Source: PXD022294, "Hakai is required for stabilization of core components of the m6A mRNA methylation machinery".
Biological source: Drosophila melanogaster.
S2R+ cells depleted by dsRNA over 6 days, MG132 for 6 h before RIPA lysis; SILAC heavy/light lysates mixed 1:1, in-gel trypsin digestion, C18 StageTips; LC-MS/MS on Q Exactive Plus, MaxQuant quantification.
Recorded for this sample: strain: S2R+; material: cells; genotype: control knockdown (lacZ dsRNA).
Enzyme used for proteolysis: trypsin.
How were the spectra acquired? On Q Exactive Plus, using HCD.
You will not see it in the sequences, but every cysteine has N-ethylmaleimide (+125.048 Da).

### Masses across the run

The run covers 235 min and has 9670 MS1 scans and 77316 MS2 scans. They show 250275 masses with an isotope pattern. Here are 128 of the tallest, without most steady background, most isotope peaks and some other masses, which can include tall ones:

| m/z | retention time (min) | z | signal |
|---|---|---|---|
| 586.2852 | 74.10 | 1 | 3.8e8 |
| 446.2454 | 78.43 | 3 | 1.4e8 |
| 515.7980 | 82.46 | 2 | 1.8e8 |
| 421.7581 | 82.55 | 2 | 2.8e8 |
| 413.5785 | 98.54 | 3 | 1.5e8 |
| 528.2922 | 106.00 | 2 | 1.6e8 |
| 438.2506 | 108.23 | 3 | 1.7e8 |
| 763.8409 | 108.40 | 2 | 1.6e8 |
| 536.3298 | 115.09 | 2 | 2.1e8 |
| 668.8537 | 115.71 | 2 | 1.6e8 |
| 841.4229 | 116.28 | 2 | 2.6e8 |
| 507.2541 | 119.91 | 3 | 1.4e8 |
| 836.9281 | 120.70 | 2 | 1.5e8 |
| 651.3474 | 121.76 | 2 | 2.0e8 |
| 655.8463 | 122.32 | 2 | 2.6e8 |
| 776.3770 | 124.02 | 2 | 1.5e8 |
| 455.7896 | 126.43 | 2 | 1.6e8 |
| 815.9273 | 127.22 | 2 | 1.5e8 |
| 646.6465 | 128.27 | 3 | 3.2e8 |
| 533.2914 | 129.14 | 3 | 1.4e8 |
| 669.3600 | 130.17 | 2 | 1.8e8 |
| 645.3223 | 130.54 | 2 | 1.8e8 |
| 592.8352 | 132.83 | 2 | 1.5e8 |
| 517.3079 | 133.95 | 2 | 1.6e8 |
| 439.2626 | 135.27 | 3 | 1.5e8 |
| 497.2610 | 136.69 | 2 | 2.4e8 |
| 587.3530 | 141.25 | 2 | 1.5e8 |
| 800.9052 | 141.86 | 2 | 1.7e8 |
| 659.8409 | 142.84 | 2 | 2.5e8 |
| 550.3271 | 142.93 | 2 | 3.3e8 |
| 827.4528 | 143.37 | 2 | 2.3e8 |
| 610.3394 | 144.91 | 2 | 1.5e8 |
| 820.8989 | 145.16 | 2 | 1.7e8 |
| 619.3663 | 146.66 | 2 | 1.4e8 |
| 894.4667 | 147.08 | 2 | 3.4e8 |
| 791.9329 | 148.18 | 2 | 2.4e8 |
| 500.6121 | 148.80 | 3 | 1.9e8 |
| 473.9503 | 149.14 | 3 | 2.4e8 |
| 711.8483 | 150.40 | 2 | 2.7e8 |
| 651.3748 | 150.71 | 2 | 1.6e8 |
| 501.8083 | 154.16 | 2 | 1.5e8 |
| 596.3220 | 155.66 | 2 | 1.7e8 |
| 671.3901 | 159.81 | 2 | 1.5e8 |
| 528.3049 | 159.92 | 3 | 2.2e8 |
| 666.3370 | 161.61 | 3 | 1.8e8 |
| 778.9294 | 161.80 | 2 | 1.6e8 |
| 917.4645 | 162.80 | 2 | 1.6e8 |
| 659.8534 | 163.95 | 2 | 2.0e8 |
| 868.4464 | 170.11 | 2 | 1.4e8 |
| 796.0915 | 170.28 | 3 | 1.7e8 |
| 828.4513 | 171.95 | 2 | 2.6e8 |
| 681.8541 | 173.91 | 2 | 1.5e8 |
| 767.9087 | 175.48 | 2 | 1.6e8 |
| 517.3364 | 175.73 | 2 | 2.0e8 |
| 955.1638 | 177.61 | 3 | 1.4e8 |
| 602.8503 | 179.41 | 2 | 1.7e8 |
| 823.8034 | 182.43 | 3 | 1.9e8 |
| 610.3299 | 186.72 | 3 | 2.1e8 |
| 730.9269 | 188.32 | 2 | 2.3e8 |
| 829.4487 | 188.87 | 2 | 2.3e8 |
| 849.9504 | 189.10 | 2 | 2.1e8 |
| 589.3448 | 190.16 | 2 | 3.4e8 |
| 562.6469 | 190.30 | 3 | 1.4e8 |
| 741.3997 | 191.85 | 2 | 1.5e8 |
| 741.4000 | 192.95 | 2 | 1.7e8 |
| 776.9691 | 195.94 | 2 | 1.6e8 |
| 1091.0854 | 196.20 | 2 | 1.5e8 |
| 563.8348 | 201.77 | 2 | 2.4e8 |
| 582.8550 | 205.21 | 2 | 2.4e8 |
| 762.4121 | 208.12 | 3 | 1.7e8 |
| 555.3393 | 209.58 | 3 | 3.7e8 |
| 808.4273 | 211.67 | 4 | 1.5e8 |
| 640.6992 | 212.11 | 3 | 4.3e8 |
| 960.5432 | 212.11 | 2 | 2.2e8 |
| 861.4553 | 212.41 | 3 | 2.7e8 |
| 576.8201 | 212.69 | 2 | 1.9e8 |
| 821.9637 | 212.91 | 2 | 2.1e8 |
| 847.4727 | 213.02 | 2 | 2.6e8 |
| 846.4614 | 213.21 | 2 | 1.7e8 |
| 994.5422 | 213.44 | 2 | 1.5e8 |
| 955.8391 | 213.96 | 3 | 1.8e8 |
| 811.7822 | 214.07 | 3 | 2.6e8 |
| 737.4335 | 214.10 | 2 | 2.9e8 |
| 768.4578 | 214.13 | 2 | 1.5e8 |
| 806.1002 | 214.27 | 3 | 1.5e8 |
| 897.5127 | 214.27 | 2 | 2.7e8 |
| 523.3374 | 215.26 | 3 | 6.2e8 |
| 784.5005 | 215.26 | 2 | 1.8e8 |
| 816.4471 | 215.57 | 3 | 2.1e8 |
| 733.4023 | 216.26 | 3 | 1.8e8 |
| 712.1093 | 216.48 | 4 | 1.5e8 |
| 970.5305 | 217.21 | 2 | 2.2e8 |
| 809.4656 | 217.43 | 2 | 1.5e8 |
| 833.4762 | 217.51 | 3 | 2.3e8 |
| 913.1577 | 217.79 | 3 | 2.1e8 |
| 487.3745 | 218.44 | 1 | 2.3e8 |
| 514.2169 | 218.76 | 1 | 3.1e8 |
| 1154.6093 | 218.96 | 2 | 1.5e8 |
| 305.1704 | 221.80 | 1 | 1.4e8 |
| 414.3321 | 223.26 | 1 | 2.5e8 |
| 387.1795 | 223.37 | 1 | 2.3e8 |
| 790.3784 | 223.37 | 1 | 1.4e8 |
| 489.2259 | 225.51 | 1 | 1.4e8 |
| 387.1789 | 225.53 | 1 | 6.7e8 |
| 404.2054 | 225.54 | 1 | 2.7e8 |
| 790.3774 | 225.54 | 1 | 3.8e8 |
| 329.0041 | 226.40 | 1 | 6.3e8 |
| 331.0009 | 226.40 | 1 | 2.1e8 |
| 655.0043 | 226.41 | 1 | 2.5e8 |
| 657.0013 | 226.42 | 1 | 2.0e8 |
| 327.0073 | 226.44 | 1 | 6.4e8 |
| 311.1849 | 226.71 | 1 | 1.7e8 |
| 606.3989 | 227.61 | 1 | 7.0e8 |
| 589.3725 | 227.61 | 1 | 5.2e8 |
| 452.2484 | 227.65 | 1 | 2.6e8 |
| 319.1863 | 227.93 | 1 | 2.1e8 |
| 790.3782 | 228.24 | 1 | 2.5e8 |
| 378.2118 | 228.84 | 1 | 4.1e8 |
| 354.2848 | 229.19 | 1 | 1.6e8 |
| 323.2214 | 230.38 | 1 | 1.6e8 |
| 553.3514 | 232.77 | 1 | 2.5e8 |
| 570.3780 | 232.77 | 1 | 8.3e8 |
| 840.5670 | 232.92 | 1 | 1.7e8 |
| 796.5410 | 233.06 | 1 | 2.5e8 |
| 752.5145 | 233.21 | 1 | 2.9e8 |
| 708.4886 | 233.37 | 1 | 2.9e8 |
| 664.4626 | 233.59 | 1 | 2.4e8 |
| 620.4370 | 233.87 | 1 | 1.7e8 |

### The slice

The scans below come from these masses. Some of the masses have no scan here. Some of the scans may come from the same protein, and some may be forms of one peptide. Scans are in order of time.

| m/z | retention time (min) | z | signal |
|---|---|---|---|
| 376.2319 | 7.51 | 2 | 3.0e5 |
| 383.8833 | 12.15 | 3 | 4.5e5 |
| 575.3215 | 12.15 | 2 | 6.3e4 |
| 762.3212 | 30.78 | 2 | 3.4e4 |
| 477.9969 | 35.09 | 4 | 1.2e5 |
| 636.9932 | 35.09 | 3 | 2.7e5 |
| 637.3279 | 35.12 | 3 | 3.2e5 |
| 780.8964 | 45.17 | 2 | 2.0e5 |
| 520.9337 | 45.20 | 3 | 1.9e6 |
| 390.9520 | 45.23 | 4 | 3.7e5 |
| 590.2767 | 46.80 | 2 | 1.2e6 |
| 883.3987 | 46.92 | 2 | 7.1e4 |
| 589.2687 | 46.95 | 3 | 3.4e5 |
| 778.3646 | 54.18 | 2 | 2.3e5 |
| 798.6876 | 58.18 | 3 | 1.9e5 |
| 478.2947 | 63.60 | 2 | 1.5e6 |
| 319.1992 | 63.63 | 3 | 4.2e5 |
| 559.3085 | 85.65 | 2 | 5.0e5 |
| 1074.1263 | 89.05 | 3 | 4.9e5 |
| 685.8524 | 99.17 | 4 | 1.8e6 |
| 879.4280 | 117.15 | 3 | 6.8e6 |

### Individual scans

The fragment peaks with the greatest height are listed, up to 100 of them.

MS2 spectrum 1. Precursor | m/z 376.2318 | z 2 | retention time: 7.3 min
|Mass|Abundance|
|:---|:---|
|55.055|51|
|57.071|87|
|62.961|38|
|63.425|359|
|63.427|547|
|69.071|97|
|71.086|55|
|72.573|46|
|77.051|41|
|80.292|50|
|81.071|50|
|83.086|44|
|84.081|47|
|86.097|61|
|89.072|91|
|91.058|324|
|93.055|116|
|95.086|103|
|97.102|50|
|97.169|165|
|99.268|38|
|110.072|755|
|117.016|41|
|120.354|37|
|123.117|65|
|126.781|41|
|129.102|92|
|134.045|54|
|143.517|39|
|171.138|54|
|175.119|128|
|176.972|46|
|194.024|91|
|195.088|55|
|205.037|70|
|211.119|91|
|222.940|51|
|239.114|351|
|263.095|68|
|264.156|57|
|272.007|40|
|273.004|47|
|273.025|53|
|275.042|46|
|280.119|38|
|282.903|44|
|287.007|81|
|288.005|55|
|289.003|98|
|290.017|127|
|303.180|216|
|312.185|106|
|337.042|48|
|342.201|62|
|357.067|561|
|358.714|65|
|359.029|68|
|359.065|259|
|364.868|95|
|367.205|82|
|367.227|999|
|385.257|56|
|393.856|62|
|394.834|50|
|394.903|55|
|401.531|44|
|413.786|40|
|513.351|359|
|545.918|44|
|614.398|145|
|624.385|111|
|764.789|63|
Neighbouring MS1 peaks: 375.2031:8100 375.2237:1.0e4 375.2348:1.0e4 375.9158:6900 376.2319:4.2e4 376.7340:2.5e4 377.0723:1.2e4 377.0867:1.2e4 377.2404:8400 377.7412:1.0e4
Suggested sequence: unassigned

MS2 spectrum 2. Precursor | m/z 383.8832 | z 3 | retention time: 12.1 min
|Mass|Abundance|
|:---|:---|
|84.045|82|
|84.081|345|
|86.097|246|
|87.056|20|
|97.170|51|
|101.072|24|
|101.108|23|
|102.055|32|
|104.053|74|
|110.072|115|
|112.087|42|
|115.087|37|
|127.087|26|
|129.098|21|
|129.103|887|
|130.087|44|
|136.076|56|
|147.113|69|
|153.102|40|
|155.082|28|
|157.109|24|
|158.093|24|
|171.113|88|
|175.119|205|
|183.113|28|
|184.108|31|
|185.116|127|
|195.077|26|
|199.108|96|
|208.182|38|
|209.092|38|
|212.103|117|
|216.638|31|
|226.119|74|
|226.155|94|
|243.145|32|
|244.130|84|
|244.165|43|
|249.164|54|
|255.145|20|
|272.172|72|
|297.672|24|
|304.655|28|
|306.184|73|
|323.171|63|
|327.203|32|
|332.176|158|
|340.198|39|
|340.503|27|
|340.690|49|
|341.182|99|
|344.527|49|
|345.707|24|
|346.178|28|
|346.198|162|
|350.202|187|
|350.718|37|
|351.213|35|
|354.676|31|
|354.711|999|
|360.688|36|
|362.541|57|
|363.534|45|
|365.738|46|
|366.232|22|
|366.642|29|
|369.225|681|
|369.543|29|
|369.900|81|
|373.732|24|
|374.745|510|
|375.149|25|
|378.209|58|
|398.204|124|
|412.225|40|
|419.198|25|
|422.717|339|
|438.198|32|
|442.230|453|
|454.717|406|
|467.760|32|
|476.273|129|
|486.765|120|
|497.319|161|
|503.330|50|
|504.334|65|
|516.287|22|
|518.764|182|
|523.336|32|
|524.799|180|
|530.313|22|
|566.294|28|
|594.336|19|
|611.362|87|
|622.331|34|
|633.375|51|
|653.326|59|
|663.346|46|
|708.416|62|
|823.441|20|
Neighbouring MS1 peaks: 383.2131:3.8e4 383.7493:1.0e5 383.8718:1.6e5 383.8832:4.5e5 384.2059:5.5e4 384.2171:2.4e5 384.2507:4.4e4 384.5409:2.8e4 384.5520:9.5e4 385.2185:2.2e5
Suggested sequence: TPKDPNKPPR
Confidence: high
From: Kismet, isoform C (kis, B7Z002)
What each peak is: 175.119 (y1); 272.172 (y2); 369.225 (y3); 185.116 (y3²⁺); 497.319 (y4); 249.164 (y4²⁺); 611.362 (y5); 306.184 (y5²⁺); 708.416 (y6); 354.711 (y6²⁺); 823.441 (y7); 412.225 (y7²⁺); 476.273 (y8²⁺); 524.799 (y9²⁺); 350.202 (y9³⁺); 199.108 (b2); 327.203 (b3); 442.230 (b4); 653.326 (b6); 157.109 (y1-H2O); 158.093 (y1-NH3); 255.145 (y2-NH3); 351.213 (y3-H2O); 594.336 (y5-NH3); 297.672 (y5-NH3²⁺); 346.198 (y6-NH3²⁺); 467.760 (y8-NH3²⁺); 516.287 (y9-NH3²⁺); 171.113 (a2); 378.209 (prec-NH3³⁺); 340.198 (PNK internal); 341.182 (PKD internal); 84.081 (Imm-K-NH3); 87.056 (Imm-N); 101.108 (Imm-K); 112.087 (Imm-R-NH3)

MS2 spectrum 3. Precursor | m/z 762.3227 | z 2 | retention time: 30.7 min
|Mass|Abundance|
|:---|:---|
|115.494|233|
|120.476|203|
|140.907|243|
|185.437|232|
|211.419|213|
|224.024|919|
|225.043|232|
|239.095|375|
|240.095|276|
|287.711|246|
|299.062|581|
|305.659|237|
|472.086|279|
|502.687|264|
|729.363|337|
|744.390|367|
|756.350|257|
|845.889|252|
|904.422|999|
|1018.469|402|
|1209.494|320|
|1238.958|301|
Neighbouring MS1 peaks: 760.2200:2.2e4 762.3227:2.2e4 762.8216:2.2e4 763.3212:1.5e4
Suggested sequence: STDDSNPEEATTEK
Confidence: low
From: Kismet, isoform C (kis, B7Z002), if the peptide is right
What each peak is: 904.422 (y8); 1018.469 (y9)

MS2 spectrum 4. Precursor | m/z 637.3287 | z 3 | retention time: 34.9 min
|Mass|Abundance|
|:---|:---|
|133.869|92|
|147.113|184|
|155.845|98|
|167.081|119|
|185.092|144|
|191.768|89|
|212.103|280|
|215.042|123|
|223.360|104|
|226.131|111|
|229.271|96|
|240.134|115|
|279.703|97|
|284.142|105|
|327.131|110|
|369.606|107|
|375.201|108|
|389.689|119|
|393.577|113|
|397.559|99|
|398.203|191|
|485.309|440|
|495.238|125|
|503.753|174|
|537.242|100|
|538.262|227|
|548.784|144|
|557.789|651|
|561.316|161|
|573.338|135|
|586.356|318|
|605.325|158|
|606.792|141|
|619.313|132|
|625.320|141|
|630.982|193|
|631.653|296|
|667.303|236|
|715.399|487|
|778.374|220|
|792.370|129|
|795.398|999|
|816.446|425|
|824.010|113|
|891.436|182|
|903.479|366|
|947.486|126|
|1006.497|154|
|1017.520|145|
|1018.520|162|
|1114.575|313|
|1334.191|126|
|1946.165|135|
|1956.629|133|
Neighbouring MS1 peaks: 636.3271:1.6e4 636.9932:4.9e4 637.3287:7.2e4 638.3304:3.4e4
Suggested sequence: KPKDPNDPNSTETPAAVK via the M+1 peak
Confidence: high
From: Kismet, isoform C (kis, B7Z002)
What each peak is: 147.113 (y1); 485.309 (y5); 586.356 (y6); 715.399 (y7); 816.446 (y8); 903.479 (y9); 1017.520 (y10); 1114.575 (y11); 557.789 (y11²⁺); 795.398 (b7); 398.203 (b7²⁺); 1006.497 (b9); 503.753 (b9²⁺); 548.784 (y11-H2O²⁺); 606.792 (y12-NH3²⁺); 389.689 (b7-NH3²⁺); 495.238 (b9-NH3²⁺); 538.262 (b10-H2O²⁺); 212.103 (PN internal); 240.134 (PAA internal); 327.131 (DPN internal); 667.303 (PKDPND internal); 1018.520 (y10 isotope)

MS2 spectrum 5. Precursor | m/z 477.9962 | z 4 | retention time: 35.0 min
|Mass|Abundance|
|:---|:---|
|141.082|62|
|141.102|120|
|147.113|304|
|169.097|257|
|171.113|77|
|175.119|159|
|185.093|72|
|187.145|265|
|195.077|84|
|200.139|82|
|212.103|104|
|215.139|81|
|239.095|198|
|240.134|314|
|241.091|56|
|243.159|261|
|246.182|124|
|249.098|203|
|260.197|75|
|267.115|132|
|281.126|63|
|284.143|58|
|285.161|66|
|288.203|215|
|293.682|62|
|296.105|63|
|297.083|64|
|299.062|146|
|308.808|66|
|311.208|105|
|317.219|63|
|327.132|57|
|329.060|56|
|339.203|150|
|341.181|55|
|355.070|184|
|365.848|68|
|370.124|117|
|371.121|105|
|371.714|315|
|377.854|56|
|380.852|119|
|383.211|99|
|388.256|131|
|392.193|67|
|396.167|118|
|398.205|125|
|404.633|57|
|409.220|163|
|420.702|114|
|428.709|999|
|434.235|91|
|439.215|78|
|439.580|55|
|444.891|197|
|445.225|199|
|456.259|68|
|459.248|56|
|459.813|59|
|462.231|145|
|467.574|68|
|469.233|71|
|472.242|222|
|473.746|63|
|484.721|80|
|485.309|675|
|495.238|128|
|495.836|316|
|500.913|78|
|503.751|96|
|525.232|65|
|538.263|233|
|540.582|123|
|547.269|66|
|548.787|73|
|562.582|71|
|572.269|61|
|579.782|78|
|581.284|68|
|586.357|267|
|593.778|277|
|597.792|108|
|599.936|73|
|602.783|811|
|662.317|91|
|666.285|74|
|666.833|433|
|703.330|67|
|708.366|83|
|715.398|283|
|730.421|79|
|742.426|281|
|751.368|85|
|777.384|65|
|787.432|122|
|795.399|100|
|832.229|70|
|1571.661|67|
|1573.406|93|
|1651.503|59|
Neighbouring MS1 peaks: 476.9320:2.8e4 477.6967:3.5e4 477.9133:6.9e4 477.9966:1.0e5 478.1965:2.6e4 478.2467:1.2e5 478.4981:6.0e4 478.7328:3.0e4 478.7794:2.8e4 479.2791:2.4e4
Suggested sequence: KPKDPNDPNSTETPAAVK
Confidence: high
From: Kismet, isoform C (kis, B7Z002)
What each peak is: 147.113 (y1); 246.182 (y2); 317.219 (y3); 388.256 (y4); 485.309 (y5); 243.159 (y5²⁺); 586.357 (y6); 293.682 (y6²⁺); 715.398 (y7); 795.399 (b7); 398.205 (b7²⁺); 503.751 (b9²⁺); 547.269 (b10²⁺); 597.792 (b11²⁺); 662.317 (b12²⁺); 548.787 (y11-H2O²⁺); 777.384 (b7-H2O); 495.238 (b9-NH3²⁺); 538.263 (b10-H2O²⁺); 473.746 (prec-NH3⁴⁺); 240.134 (PAA internal); 327.132 (DPN internal); 339.203 (PAAV internal); 341.181 (PKD internal)

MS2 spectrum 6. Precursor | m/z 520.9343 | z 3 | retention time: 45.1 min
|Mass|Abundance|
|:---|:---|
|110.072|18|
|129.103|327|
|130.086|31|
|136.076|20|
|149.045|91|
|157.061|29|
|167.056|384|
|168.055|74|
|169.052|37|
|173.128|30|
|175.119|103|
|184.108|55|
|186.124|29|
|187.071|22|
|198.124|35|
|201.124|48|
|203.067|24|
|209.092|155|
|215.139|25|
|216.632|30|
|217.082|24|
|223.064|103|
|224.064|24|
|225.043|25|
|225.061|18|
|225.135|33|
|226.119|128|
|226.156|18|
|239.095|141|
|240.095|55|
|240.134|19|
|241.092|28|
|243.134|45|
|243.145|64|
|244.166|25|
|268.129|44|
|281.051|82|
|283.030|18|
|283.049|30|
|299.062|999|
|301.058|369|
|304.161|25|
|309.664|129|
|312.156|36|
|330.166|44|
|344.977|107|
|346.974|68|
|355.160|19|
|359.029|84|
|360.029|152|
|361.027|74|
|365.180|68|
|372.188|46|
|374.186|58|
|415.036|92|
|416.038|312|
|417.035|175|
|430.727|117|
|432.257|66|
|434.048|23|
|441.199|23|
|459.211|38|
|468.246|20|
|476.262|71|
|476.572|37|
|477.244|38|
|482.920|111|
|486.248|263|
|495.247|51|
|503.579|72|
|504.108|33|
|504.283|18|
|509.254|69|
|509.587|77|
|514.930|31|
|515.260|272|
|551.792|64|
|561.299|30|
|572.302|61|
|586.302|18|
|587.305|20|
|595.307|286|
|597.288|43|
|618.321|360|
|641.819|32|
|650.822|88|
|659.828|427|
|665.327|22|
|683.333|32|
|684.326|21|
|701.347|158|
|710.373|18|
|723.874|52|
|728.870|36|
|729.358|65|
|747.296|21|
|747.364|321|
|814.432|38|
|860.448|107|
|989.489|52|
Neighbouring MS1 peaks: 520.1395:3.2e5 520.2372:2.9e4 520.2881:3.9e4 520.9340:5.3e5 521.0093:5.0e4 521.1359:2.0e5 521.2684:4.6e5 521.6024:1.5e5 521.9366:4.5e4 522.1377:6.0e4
Suggested sequence: NKESLEIEGEKER
Confidence: high
From: Kismet, isoform C (kis, B7Z002)
What each peak is: 175.119 (y1); 304.161 (y2); 432.257 (y3); 216.632 (y3²⁺); 561.299 (y4); 618.321 (y5); 309.664 (y5²⁺); 747.364 (y6); 374.186 (y6²⁺); 860.448 (y7); 430.727 (y7²⁺); 989.489 (y8); 495.247 (y8²⁺); 551.792 (y9²⁺); 595.307 (y10²⁺); 659.828 (y11²⁺); 723.874 (y12²⁺); 482.920 (y12³⁺); 243.145 (b2); 372.188 (b3); 572.302 (b5); 701.347 (b6); 814.432 (b7); 729.358 (y6-H2O); 365.180 (y6-H2O²⁺); 486.248 (y8-H2O²⁺); 586.302 (y10-H2O²⁺); 650.822 (y11-H2O²⁺); 225.135 (b2-H2O); 226.119 (b2-NH3); 355.160 (b3-NH3); 683.333 (b6-H2O); 684.326 (b6-NH3); 514.930 (prec-H2O³⁺); 515.260 (prec-NH3³⁺); 173.128 (SL-CO internal); 187.071 (EG internal); 201.124 (SL internal); 215.139 (LE-CO internal); 217.082 (ES internal); 243.134 (LE internal); 312.156 (ESL-H2O internal); 330.166 (ESL internal); 459.211 (ESLE internal)

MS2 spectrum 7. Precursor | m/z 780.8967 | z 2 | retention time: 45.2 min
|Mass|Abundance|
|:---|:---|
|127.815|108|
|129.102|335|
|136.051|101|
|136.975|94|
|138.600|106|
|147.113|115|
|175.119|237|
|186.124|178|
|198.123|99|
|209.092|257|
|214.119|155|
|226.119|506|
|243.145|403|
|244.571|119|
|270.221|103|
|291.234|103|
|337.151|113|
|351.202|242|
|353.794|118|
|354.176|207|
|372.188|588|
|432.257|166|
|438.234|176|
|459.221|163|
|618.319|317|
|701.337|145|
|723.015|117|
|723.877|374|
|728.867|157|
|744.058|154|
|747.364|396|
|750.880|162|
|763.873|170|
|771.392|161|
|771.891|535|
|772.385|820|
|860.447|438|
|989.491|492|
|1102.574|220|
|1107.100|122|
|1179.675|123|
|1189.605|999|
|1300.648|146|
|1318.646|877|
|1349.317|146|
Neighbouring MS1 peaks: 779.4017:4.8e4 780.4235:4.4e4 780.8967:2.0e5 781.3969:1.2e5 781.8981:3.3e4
Same neutral mass as scan 6, at another charge and at about the same time. Recurring here: that scan's b3, y1, y3, y5, y6, y7, y8 and y12²⁺.
Suggested sequence: NKESLEIEGEKER
Confidence: high
From: Kismet, isoform C (kis, B7Z002)
What each peak is: 175.119 (y1); 432.257 (y3); 618.319 (y5); 747.364 (y6); 860.447 (y7); 989.491 (y8); 1102.574 (y9); 1189.605 (y10); 1318.646 (y11); 723.877 (y12²⁺); 243.145 (b2); 372.188 (b3); 459.221 (b4); 1300.648 (y11-H2O); 226.119 (b2-NH3); 354.176 (b3-H2O); 771.891 (prec-H2O²⁺); 772.385 (prec-NH3²⁺)

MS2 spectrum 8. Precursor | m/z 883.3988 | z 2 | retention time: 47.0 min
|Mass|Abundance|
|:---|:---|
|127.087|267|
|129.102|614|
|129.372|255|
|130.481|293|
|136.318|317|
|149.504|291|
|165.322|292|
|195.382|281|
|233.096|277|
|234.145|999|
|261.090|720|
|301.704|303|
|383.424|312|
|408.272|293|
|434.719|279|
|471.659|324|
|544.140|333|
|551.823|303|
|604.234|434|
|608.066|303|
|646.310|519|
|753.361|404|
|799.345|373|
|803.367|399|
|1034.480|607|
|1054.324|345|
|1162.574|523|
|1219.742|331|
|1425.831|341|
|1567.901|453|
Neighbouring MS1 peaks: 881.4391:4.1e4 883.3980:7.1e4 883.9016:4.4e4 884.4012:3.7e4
Suggested sequence: MEVDEKANDDQSAVSK
Confidence: fairly high
From: Kismet, isoform C (kis, B7Z002)
What each peak is: 234.145 (y2); 1034.480 (y10); 1162.574 (y11); 646.310 (y12²⁺); 753.361 (y14²⁺); 261.090 (b2); 604.234 (b5); 803.367 (b7); 129.102 (y1-H2O); 233.096 (a2)

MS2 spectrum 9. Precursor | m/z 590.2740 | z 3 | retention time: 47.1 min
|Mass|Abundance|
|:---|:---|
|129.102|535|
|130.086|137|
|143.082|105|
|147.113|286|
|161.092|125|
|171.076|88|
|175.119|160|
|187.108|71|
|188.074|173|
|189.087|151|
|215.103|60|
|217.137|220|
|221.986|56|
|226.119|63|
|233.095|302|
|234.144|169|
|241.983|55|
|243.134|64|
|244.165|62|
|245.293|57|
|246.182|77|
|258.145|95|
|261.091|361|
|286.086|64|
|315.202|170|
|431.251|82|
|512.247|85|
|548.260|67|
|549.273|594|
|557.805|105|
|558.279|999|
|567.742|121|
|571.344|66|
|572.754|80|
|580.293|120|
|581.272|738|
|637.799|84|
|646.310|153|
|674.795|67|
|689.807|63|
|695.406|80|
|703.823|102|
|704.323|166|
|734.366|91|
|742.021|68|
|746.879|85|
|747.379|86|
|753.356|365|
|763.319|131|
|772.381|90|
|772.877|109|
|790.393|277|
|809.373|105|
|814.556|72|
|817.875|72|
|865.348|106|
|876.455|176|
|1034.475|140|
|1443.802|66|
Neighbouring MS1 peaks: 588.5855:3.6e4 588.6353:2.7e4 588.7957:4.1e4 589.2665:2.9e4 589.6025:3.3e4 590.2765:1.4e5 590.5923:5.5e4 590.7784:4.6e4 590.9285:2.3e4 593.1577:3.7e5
Suggested sequence: MEVDEKANDDQSAVSK via the M+3 peak
Confidence: high
From: Kismet, isoform C (kis, B7Z002)
What each peak is: 147.113 (y1); 234.144 (y2); 734.366 (y7); 1034.475 (y10); 646.310 (y12²⁺); 703.823 (y13²⁺); 753.356 (y14²⁺); 817.875 (y15²⁺); 261.091 (b2); 129.102 (y1-H2O); 130.086 (y1-NH3); 315.202 (y3-H2O); 637.799 (y12-NH3²⁺); 233.095 (a2); 258.145 (SAV internal); 704.323 (y13²⁺ isotope)

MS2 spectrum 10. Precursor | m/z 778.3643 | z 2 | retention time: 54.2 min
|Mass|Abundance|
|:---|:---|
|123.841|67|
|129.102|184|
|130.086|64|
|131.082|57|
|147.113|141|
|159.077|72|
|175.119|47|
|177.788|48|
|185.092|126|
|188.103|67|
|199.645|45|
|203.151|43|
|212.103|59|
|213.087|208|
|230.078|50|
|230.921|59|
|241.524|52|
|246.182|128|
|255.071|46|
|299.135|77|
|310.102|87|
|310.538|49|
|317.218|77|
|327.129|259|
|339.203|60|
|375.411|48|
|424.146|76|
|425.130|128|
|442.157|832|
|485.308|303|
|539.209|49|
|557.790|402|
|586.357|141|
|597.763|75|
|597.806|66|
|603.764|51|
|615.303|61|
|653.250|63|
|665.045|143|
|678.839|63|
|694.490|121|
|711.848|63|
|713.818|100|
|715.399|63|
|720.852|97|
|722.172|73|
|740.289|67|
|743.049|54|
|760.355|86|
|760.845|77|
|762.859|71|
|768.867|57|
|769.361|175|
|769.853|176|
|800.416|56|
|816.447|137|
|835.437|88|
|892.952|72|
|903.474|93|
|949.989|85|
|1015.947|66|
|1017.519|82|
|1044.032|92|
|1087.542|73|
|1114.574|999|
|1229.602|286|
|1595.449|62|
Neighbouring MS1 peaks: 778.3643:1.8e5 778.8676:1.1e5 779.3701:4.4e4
Relative to scan 5, the neutral mass is about 353.24 Da lighter. Shared peaks include that scan's y1, y2, y3, y5, y6 and y7. Shifted by that mass: that scan's b7 to 442.157 (b4 here).
Suggested sequence: DPNDPNSTETPAAVK
Confidence: high
From: Kismet, isoform C (kis, B7Z002)
What each peak is: 147.113 (y1); 246.182 (y2); 317.218 (y3); 485.308 (y5); 586.357 (y6); 715.399 (y7); 816.447 (y8); 903.474 (y9); 1017.519 (y10); 1114.574 (y11); 557.790 (y11²⁺); 1229.602 (y12); 615.303 (y12²⁺); 720.852 (y14²⁺); 213.087 (b2); 327.129 (b3); 442.157 (b4); 539.209 (b5); 653.250 (b6); 740.289 (b7); 129.102 (y1-H2O); 130.086 (y1-NH3); 711.848 (y14-H2O²⁺); 310.102 (b3-NH3); 424.146 (b4-H2O); 425.130 (b4-NH3); 185.092 (a2); 299.135 (a3); 769.361 (prec-H2O²⁺); 769.853 (prec-NH3²⁺); 212.103 (PN internal); 230.078 (ND internal); 339.203 (PAAV internal)

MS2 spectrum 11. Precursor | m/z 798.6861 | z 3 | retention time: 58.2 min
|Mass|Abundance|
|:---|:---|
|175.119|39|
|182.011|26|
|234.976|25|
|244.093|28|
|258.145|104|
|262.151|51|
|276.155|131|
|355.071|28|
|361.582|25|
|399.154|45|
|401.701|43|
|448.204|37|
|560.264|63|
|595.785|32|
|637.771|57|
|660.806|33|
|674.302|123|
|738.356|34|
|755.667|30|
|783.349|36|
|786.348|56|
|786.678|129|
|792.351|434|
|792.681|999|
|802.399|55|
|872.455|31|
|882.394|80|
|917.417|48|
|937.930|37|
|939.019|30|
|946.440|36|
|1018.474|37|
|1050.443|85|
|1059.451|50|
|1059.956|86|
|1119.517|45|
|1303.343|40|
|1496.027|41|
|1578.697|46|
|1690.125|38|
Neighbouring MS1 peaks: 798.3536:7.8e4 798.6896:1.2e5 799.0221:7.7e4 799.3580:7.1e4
Suggested sequence: QDEEKSELDEATTDKPEGDEK via the M+1 peak
Confidence: high
From: Kismet, isoform C (kis, B7Z002)
What each peak is: 276.155 (y2); 448.204 (y4); 674.302 (y6); 802.399 (y7); 401.701 (y7²⁺); 917.417 (y8); 1018.474 (y9); 1119.517 (y10); 560.264 (y10²⁺); 595.785 (y11²⁺); 882.394 (y16²⁺); 946.440 (y17²⁺); 755.667 (y20³⁺); 244.093 (b2); 637.771 (b11²⁺); 1059.451 (b19²⁺); 258.145 (y2-H2O); 937.930 (y17-NH3²⁺); 1050.443 (b19-H2O²⁺); 792.351 (prec-H2O³⁺); 792.681 (prec-NH3³⁺); 399.154 (PEGD internal); 1059.956 (b19²⁺ isotope)

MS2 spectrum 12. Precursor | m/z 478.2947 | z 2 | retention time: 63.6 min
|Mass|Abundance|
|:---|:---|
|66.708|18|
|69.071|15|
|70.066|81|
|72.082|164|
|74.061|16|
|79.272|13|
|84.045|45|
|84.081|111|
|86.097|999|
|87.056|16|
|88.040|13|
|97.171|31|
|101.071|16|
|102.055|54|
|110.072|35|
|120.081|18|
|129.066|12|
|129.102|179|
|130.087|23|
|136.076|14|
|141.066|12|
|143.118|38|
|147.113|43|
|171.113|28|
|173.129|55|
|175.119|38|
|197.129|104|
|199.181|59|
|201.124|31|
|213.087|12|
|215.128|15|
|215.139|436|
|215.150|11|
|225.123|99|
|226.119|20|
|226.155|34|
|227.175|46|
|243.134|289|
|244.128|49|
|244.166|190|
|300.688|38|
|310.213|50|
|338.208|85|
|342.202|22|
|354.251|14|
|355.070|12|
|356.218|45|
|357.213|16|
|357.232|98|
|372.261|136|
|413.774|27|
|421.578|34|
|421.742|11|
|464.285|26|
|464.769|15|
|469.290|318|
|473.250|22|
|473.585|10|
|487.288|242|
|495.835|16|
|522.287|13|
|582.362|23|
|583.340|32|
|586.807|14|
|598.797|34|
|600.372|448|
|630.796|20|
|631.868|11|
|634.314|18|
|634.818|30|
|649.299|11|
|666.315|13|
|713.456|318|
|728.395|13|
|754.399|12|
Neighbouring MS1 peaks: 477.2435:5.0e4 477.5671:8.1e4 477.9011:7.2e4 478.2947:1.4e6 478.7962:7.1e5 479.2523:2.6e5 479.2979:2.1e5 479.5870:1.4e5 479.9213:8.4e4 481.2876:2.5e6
Suggested sequence: ELILDKPK
Confidence: high
From: Kismet, isoform C (kis, B7Z002)
What each peak is: 147.113 (y1); 244.166 (y2); 372.261 (y3); 487.288 (y4); 600.372 (y5); 300.688 (y5²⁺); 713.456 (y6); 357.232 (y6²⁺); 413.774 (y7²⁺); 243.134 (b2); 356.218 (b3); 129.102 (y1-H2O); 130.087 (y1-NH3); 226.155 (y2-H2O); 354.251 (y3-H2O); 582.362 (y5-H2O); 583.340 (y5-NH3); 225.123 (b2-H2O); 338.208 (b3-H2O); 102.055 (a1); 215.139 (a2); 469.290 (prec-H2O²⁺); 199.181 (LI-CO internal); 227.175 (LI internal); 244.128 (DK internal); 342.202 (ILD internal); 357.213 (LDK internal); 70.066 (Imm-P); 84.045 (Imm-E-H2O); 84.081 (Imm-K-NH3); 86.097 (Imm-L/I); 88.040 (Imm-D)

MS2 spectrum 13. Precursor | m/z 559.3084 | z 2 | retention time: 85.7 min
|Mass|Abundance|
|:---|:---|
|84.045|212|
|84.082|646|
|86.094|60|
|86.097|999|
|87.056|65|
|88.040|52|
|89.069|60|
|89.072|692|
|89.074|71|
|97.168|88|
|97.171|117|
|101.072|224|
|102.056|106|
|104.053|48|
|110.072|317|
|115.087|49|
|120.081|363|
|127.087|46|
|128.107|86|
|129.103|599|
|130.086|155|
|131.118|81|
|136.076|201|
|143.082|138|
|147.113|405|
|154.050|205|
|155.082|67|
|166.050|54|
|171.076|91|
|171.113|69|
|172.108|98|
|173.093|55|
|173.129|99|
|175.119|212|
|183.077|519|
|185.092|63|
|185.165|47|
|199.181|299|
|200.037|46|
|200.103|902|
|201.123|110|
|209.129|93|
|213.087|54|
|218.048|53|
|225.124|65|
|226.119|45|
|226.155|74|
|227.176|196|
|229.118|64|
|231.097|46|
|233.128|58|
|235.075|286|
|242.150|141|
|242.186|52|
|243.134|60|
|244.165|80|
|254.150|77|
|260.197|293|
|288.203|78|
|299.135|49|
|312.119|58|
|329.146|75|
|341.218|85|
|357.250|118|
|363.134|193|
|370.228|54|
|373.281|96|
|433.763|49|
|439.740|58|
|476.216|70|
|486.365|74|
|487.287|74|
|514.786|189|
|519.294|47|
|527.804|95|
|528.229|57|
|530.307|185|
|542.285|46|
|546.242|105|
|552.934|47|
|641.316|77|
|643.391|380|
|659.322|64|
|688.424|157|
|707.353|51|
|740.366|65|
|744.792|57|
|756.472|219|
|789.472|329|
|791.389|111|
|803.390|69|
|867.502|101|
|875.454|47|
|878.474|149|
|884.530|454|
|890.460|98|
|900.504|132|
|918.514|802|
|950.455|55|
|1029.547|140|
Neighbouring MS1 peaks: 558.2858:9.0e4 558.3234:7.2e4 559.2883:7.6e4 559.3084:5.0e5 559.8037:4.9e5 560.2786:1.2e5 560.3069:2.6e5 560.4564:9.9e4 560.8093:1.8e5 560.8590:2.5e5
Suggested sequence: AQETSDIILK
Confidence: high
From: Serine/threonine-protein phosphatase Pgam5, mitochondrial (Pgam5, O46084)
What each peak is: 147.113 (y1); 260.197 (y2); 373.281 (y3); 486.365 (y4); 688.424 (y6); 789.472 (y7); 918.514 (y8); 200.103 (b2); 329.146 (b3); 129.103 (y1-H2O); 130.086 (y1-NH3); 242.186 (y2-H2O); 900.504 (y8-H2O); 1029.547 (y9-NH3); 514.786 (y9-H2O²⁺); 183.077 (b2-NH3); 312.119 (b3-NH3); 172.108 (a2); 84.045 (Imm-E-H2O); 84.082 (Imm-K-NH3); 86.097 (Imm-L/I); 88.040 (Imm-D); 101.072 (Imm-Q); 102.056 (Imm-E)

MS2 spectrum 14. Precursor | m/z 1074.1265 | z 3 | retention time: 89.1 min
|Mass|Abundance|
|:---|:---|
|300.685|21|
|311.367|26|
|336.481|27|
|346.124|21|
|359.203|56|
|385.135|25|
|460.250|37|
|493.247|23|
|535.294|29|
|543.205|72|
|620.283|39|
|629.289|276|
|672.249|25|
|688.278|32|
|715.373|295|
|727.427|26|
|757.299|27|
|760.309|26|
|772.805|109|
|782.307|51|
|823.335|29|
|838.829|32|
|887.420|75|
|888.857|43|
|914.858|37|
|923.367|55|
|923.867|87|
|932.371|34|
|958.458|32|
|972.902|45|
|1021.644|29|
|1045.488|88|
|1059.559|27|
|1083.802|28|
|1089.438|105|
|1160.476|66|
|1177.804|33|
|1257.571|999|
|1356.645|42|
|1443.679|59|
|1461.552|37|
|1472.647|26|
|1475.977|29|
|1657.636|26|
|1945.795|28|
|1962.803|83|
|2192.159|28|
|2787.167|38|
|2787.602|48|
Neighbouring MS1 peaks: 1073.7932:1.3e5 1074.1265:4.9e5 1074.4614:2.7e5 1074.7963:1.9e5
Suggested sequence: GSNEDEKEAEAGDETVDSVPDSAGDPASTPSR via the M+1 peak
Confidence: fairly high
From: Kismet, isoform C (kis, B7Z002)
What each peak is: 359.203 (y3); 460.250 (y4); 715.373 (y7); 887.420 (y9); 958.458 (y10); 1045.488 (y11); 1257.571 (y13); 629.289 (y13²⁺); 1356.645 (y14); 1443.679 (y15); 760.309 (b7); 1089.438 (b10); 1160.476 (b11); 1461.552 (b14); 888.857 (b17²⁺); 932.371 (b18²⁺); 1962.803 (b19); 620.283 (y13-H2O²⁺); 772.805 (b15-H2O²⁺); 923.367 (b18-H2O²⁺); 923.867 (b18-NH3²⁺); 1945.795 (b19-NH3); 972.902 (b19-H2O²⁺); 346.124 (DET internal); 543.205 (PDSAGD internal)

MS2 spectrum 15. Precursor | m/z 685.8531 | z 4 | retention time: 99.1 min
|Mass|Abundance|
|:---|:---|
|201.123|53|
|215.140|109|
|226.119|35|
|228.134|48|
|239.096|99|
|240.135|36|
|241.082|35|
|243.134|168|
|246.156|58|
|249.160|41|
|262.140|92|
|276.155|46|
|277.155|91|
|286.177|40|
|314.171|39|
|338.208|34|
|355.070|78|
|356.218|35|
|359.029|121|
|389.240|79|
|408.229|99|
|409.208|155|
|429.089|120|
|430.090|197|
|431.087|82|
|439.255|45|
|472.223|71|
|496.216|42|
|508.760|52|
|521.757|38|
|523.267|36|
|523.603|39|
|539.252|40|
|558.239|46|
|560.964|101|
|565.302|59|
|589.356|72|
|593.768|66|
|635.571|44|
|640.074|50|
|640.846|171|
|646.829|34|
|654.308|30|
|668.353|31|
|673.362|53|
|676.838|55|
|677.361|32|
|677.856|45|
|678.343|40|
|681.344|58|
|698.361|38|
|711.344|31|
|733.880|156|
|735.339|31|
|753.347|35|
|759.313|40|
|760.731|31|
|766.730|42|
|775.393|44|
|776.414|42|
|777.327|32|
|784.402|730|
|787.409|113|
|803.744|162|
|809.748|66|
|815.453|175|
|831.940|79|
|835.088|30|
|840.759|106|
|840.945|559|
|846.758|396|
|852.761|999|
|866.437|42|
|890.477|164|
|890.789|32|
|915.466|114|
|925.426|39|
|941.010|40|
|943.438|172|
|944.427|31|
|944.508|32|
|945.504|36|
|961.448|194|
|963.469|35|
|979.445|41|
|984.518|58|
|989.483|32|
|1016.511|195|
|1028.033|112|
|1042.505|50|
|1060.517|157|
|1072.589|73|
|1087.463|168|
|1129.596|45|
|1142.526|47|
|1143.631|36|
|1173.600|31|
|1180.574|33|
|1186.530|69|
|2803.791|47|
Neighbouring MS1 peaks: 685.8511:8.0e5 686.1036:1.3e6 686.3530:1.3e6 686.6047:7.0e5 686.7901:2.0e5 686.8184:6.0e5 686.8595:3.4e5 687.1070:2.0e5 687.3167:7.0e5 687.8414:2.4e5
Suggested sequence: AIEEDKSSTVLTADHAKEPETVLEK
Confidence: high
From: Kismet, isoform C (kis, B7Z002)
What each peak is: 276.155 (y2); 389.240 (y3); 589.356 (y5); 815.453 (y7); 408.229 (y7²⁺); 1072.589 (y9); 1143.631 (y10); 640.846 (y11²⁺); 698.361 (y12²⁺); 733.880 (y13²⁺); 784.402 (y14²⁺); 523.267 (y14³⁺); 840.945 (y15²⁺); 560.964 (y15³⁺); 890.477 (y16²⁺); 941.010 (y17²⁺); 984.518 (y18²⁺); 1028.033 (y19²⁺); 766.730 (y21³⁺); 809.748 (y22³⁺); 852.761 (y23³⁺); 314.171 (b3); 558.239 (b5); 961.448 (b9); 1060.517 (b10); 1173.600 (b11); 963.469 (b18²⁺); 775.393 (y14-H2O²⁺); 831.940 (y15-H2O²⁺); 943.438 (b9-H2O); 944.427 (b9-NH3); 472.223 (b9-H2O²⁺); 1042.505 (b10-H2O); 521.757 (b10-H2O²⁺); 286.177 (a3); 681.344 (prec-H2O⁴⁺); 201.123 (TV internal); 215.140 (LT internal); 243.134 (IE internal); 523.603 (y14³⁺ isotope)

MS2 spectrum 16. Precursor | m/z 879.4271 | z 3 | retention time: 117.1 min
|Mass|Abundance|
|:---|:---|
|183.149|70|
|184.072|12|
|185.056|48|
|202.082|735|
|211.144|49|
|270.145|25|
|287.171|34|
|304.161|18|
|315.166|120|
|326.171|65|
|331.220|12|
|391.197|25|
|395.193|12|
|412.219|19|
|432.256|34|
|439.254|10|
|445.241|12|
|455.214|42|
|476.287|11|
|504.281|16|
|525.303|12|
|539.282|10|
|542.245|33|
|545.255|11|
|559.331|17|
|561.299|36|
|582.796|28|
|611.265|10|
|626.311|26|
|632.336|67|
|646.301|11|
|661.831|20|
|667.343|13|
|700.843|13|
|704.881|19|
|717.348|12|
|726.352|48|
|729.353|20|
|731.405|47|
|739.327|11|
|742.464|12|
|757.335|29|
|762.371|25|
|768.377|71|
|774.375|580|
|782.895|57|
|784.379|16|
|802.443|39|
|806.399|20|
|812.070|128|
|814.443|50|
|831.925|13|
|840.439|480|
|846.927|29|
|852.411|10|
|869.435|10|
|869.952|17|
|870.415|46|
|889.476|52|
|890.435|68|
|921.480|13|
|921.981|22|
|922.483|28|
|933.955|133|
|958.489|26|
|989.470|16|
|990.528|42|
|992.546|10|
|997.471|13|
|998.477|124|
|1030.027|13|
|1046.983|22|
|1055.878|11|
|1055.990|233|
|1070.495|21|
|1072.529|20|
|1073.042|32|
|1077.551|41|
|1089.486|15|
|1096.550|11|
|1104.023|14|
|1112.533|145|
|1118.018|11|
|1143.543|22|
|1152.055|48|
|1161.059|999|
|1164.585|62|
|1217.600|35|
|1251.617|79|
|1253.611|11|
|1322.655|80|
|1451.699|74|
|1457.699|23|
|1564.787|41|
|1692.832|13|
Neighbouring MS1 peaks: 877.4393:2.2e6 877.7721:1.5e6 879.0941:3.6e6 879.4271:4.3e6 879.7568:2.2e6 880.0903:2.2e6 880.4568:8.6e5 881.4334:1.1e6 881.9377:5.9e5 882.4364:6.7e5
Suggested sequence: SNLPLDESSQLEASSSTSAVAEKER via the M+1 peak
Confidence: high
From: Kismet, isoform C (kis, B7Z002)
What each peak is: 304.161 (y2); 432.256 (y3); 561.299 (y4); 632.336 (y5); 731.405 (y6); 802.443 (y7); 889.476 (y8); 445.241 (y8²⁺); 990.528 (y9); 1077.551 (y10); 539.282 (y10²⁺); 1164.585 (y11); 582.796 (y11²⁺); 1251.617 (y12); 626.311 (y12²⁺); 1322.655 (y13); 661.831 (y13²⁺); 1451.699 (y14); 726.352 (y14²⁺); 1564.787 (y15); 782.895 (y15²⁺); 1692.832 (y16); 846.927 (y16²⁺); 890.435 (y17²⁺); 933.955 (y18²⁺); 998.477 (y19²⁺); 1055.990 (y20²⁺); 1112.533 (y21²⁺); 1161.059 (y22²⁺); 1217.600 (y23²⁺); 812.070 (y23³⁺); 202.082 (b2); 315.166 (b3); 412.219 (b4); 525.303 (b5); 717.348 (y14-H2O²⁺); 774.375 (y15-NH3²⁺); 989.470 (y19-H2O²⁺); 1046.983 (y20-H2O²⁺); 1104.023 (y21-NH3²⁺); 1152.055 (y22-H2O²⁺); 184.072 (b2-H2O); 185.056 (b2-NH3); 395.193 (b4-NH3); 287.171 (a3); 183.149 (LP-CO internal); 211.144 (LP internal); 326.171 (PLD internal); 439.254 (LPLD internal); 455.214 (PLDE internal); 542.245 (PLDES internal)

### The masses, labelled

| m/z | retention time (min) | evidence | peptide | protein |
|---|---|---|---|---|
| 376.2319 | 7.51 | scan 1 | unlabelled | - |
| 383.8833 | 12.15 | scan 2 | TPKDPNKPPR | kis |
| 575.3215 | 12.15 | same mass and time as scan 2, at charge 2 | TPKDPNKPPR | kis |
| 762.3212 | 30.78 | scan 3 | STDDSNPEEATTEK (uncertain) | kis, if the peptide is right |
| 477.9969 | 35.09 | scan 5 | KPKDPNDPNSTETPAAVK | kis |
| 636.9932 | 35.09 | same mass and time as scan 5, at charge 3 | KPKDPNDPNSTETPAAVK | kis |
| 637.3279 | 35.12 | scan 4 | KPKDPNDPNSTETPAAVK via the M+1 peak | kis |
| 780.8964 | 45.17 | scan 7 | NKESLEIEGEKER | kis |
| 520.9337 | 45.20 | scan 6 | NKESLEIEGEKER | kis |
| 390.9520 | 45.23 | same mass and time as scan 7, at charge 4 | NKESLEIEGEKER | kis |
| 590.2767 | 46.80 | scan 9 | MEVDEKANDDQSAVSK via the M+3 peak | kis |
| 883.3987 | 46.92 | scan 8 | MEVDEKANDDQSAVSK | kis |
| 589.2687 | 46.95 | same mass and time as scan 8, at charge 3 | MEVDEKANDDQSAVSK | kis |
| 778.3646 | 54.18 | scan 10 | DPNDPNSTETPAAVK | kis |
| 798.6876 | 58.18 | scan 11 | QDEEKSELDEATTDKPEGDEK via the M+1 peak | kis |
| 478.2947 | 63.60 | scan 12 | ELILDKPK | kis |
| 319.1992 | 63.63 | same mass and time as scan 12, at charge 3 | ELILDKPK | kis |
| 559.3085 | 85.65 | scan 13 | AQETSDIILK | Pgam5 |
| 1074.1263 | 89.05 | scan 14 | GSNEDEKEAEAGDETVDSVPDSAGDPASTPSR via the M+1 peak | kis |
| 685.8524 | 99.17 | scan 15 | AIEEDKSSTVLTADHAKEPETVLEK | kis |
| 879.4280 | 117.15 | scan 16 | SNLPLDESSQLEASSSTSAVAEKER via the M+1 peak | kis |

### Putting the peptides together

- Scans 2, 4, 5, 6, 7, 8, 9, 10, 11, 12, 14, 15 and 16: 10 peptides of Kismet, isoform C (kis, B7Z002). These scans cover residues 1312-1321, 1329-1346, 1416-1447, 1593-1617, 1659-1666, 1674-1694, 1774-1814 and 1836-1848 of its 5517 residues. Scan 3 may belong here too.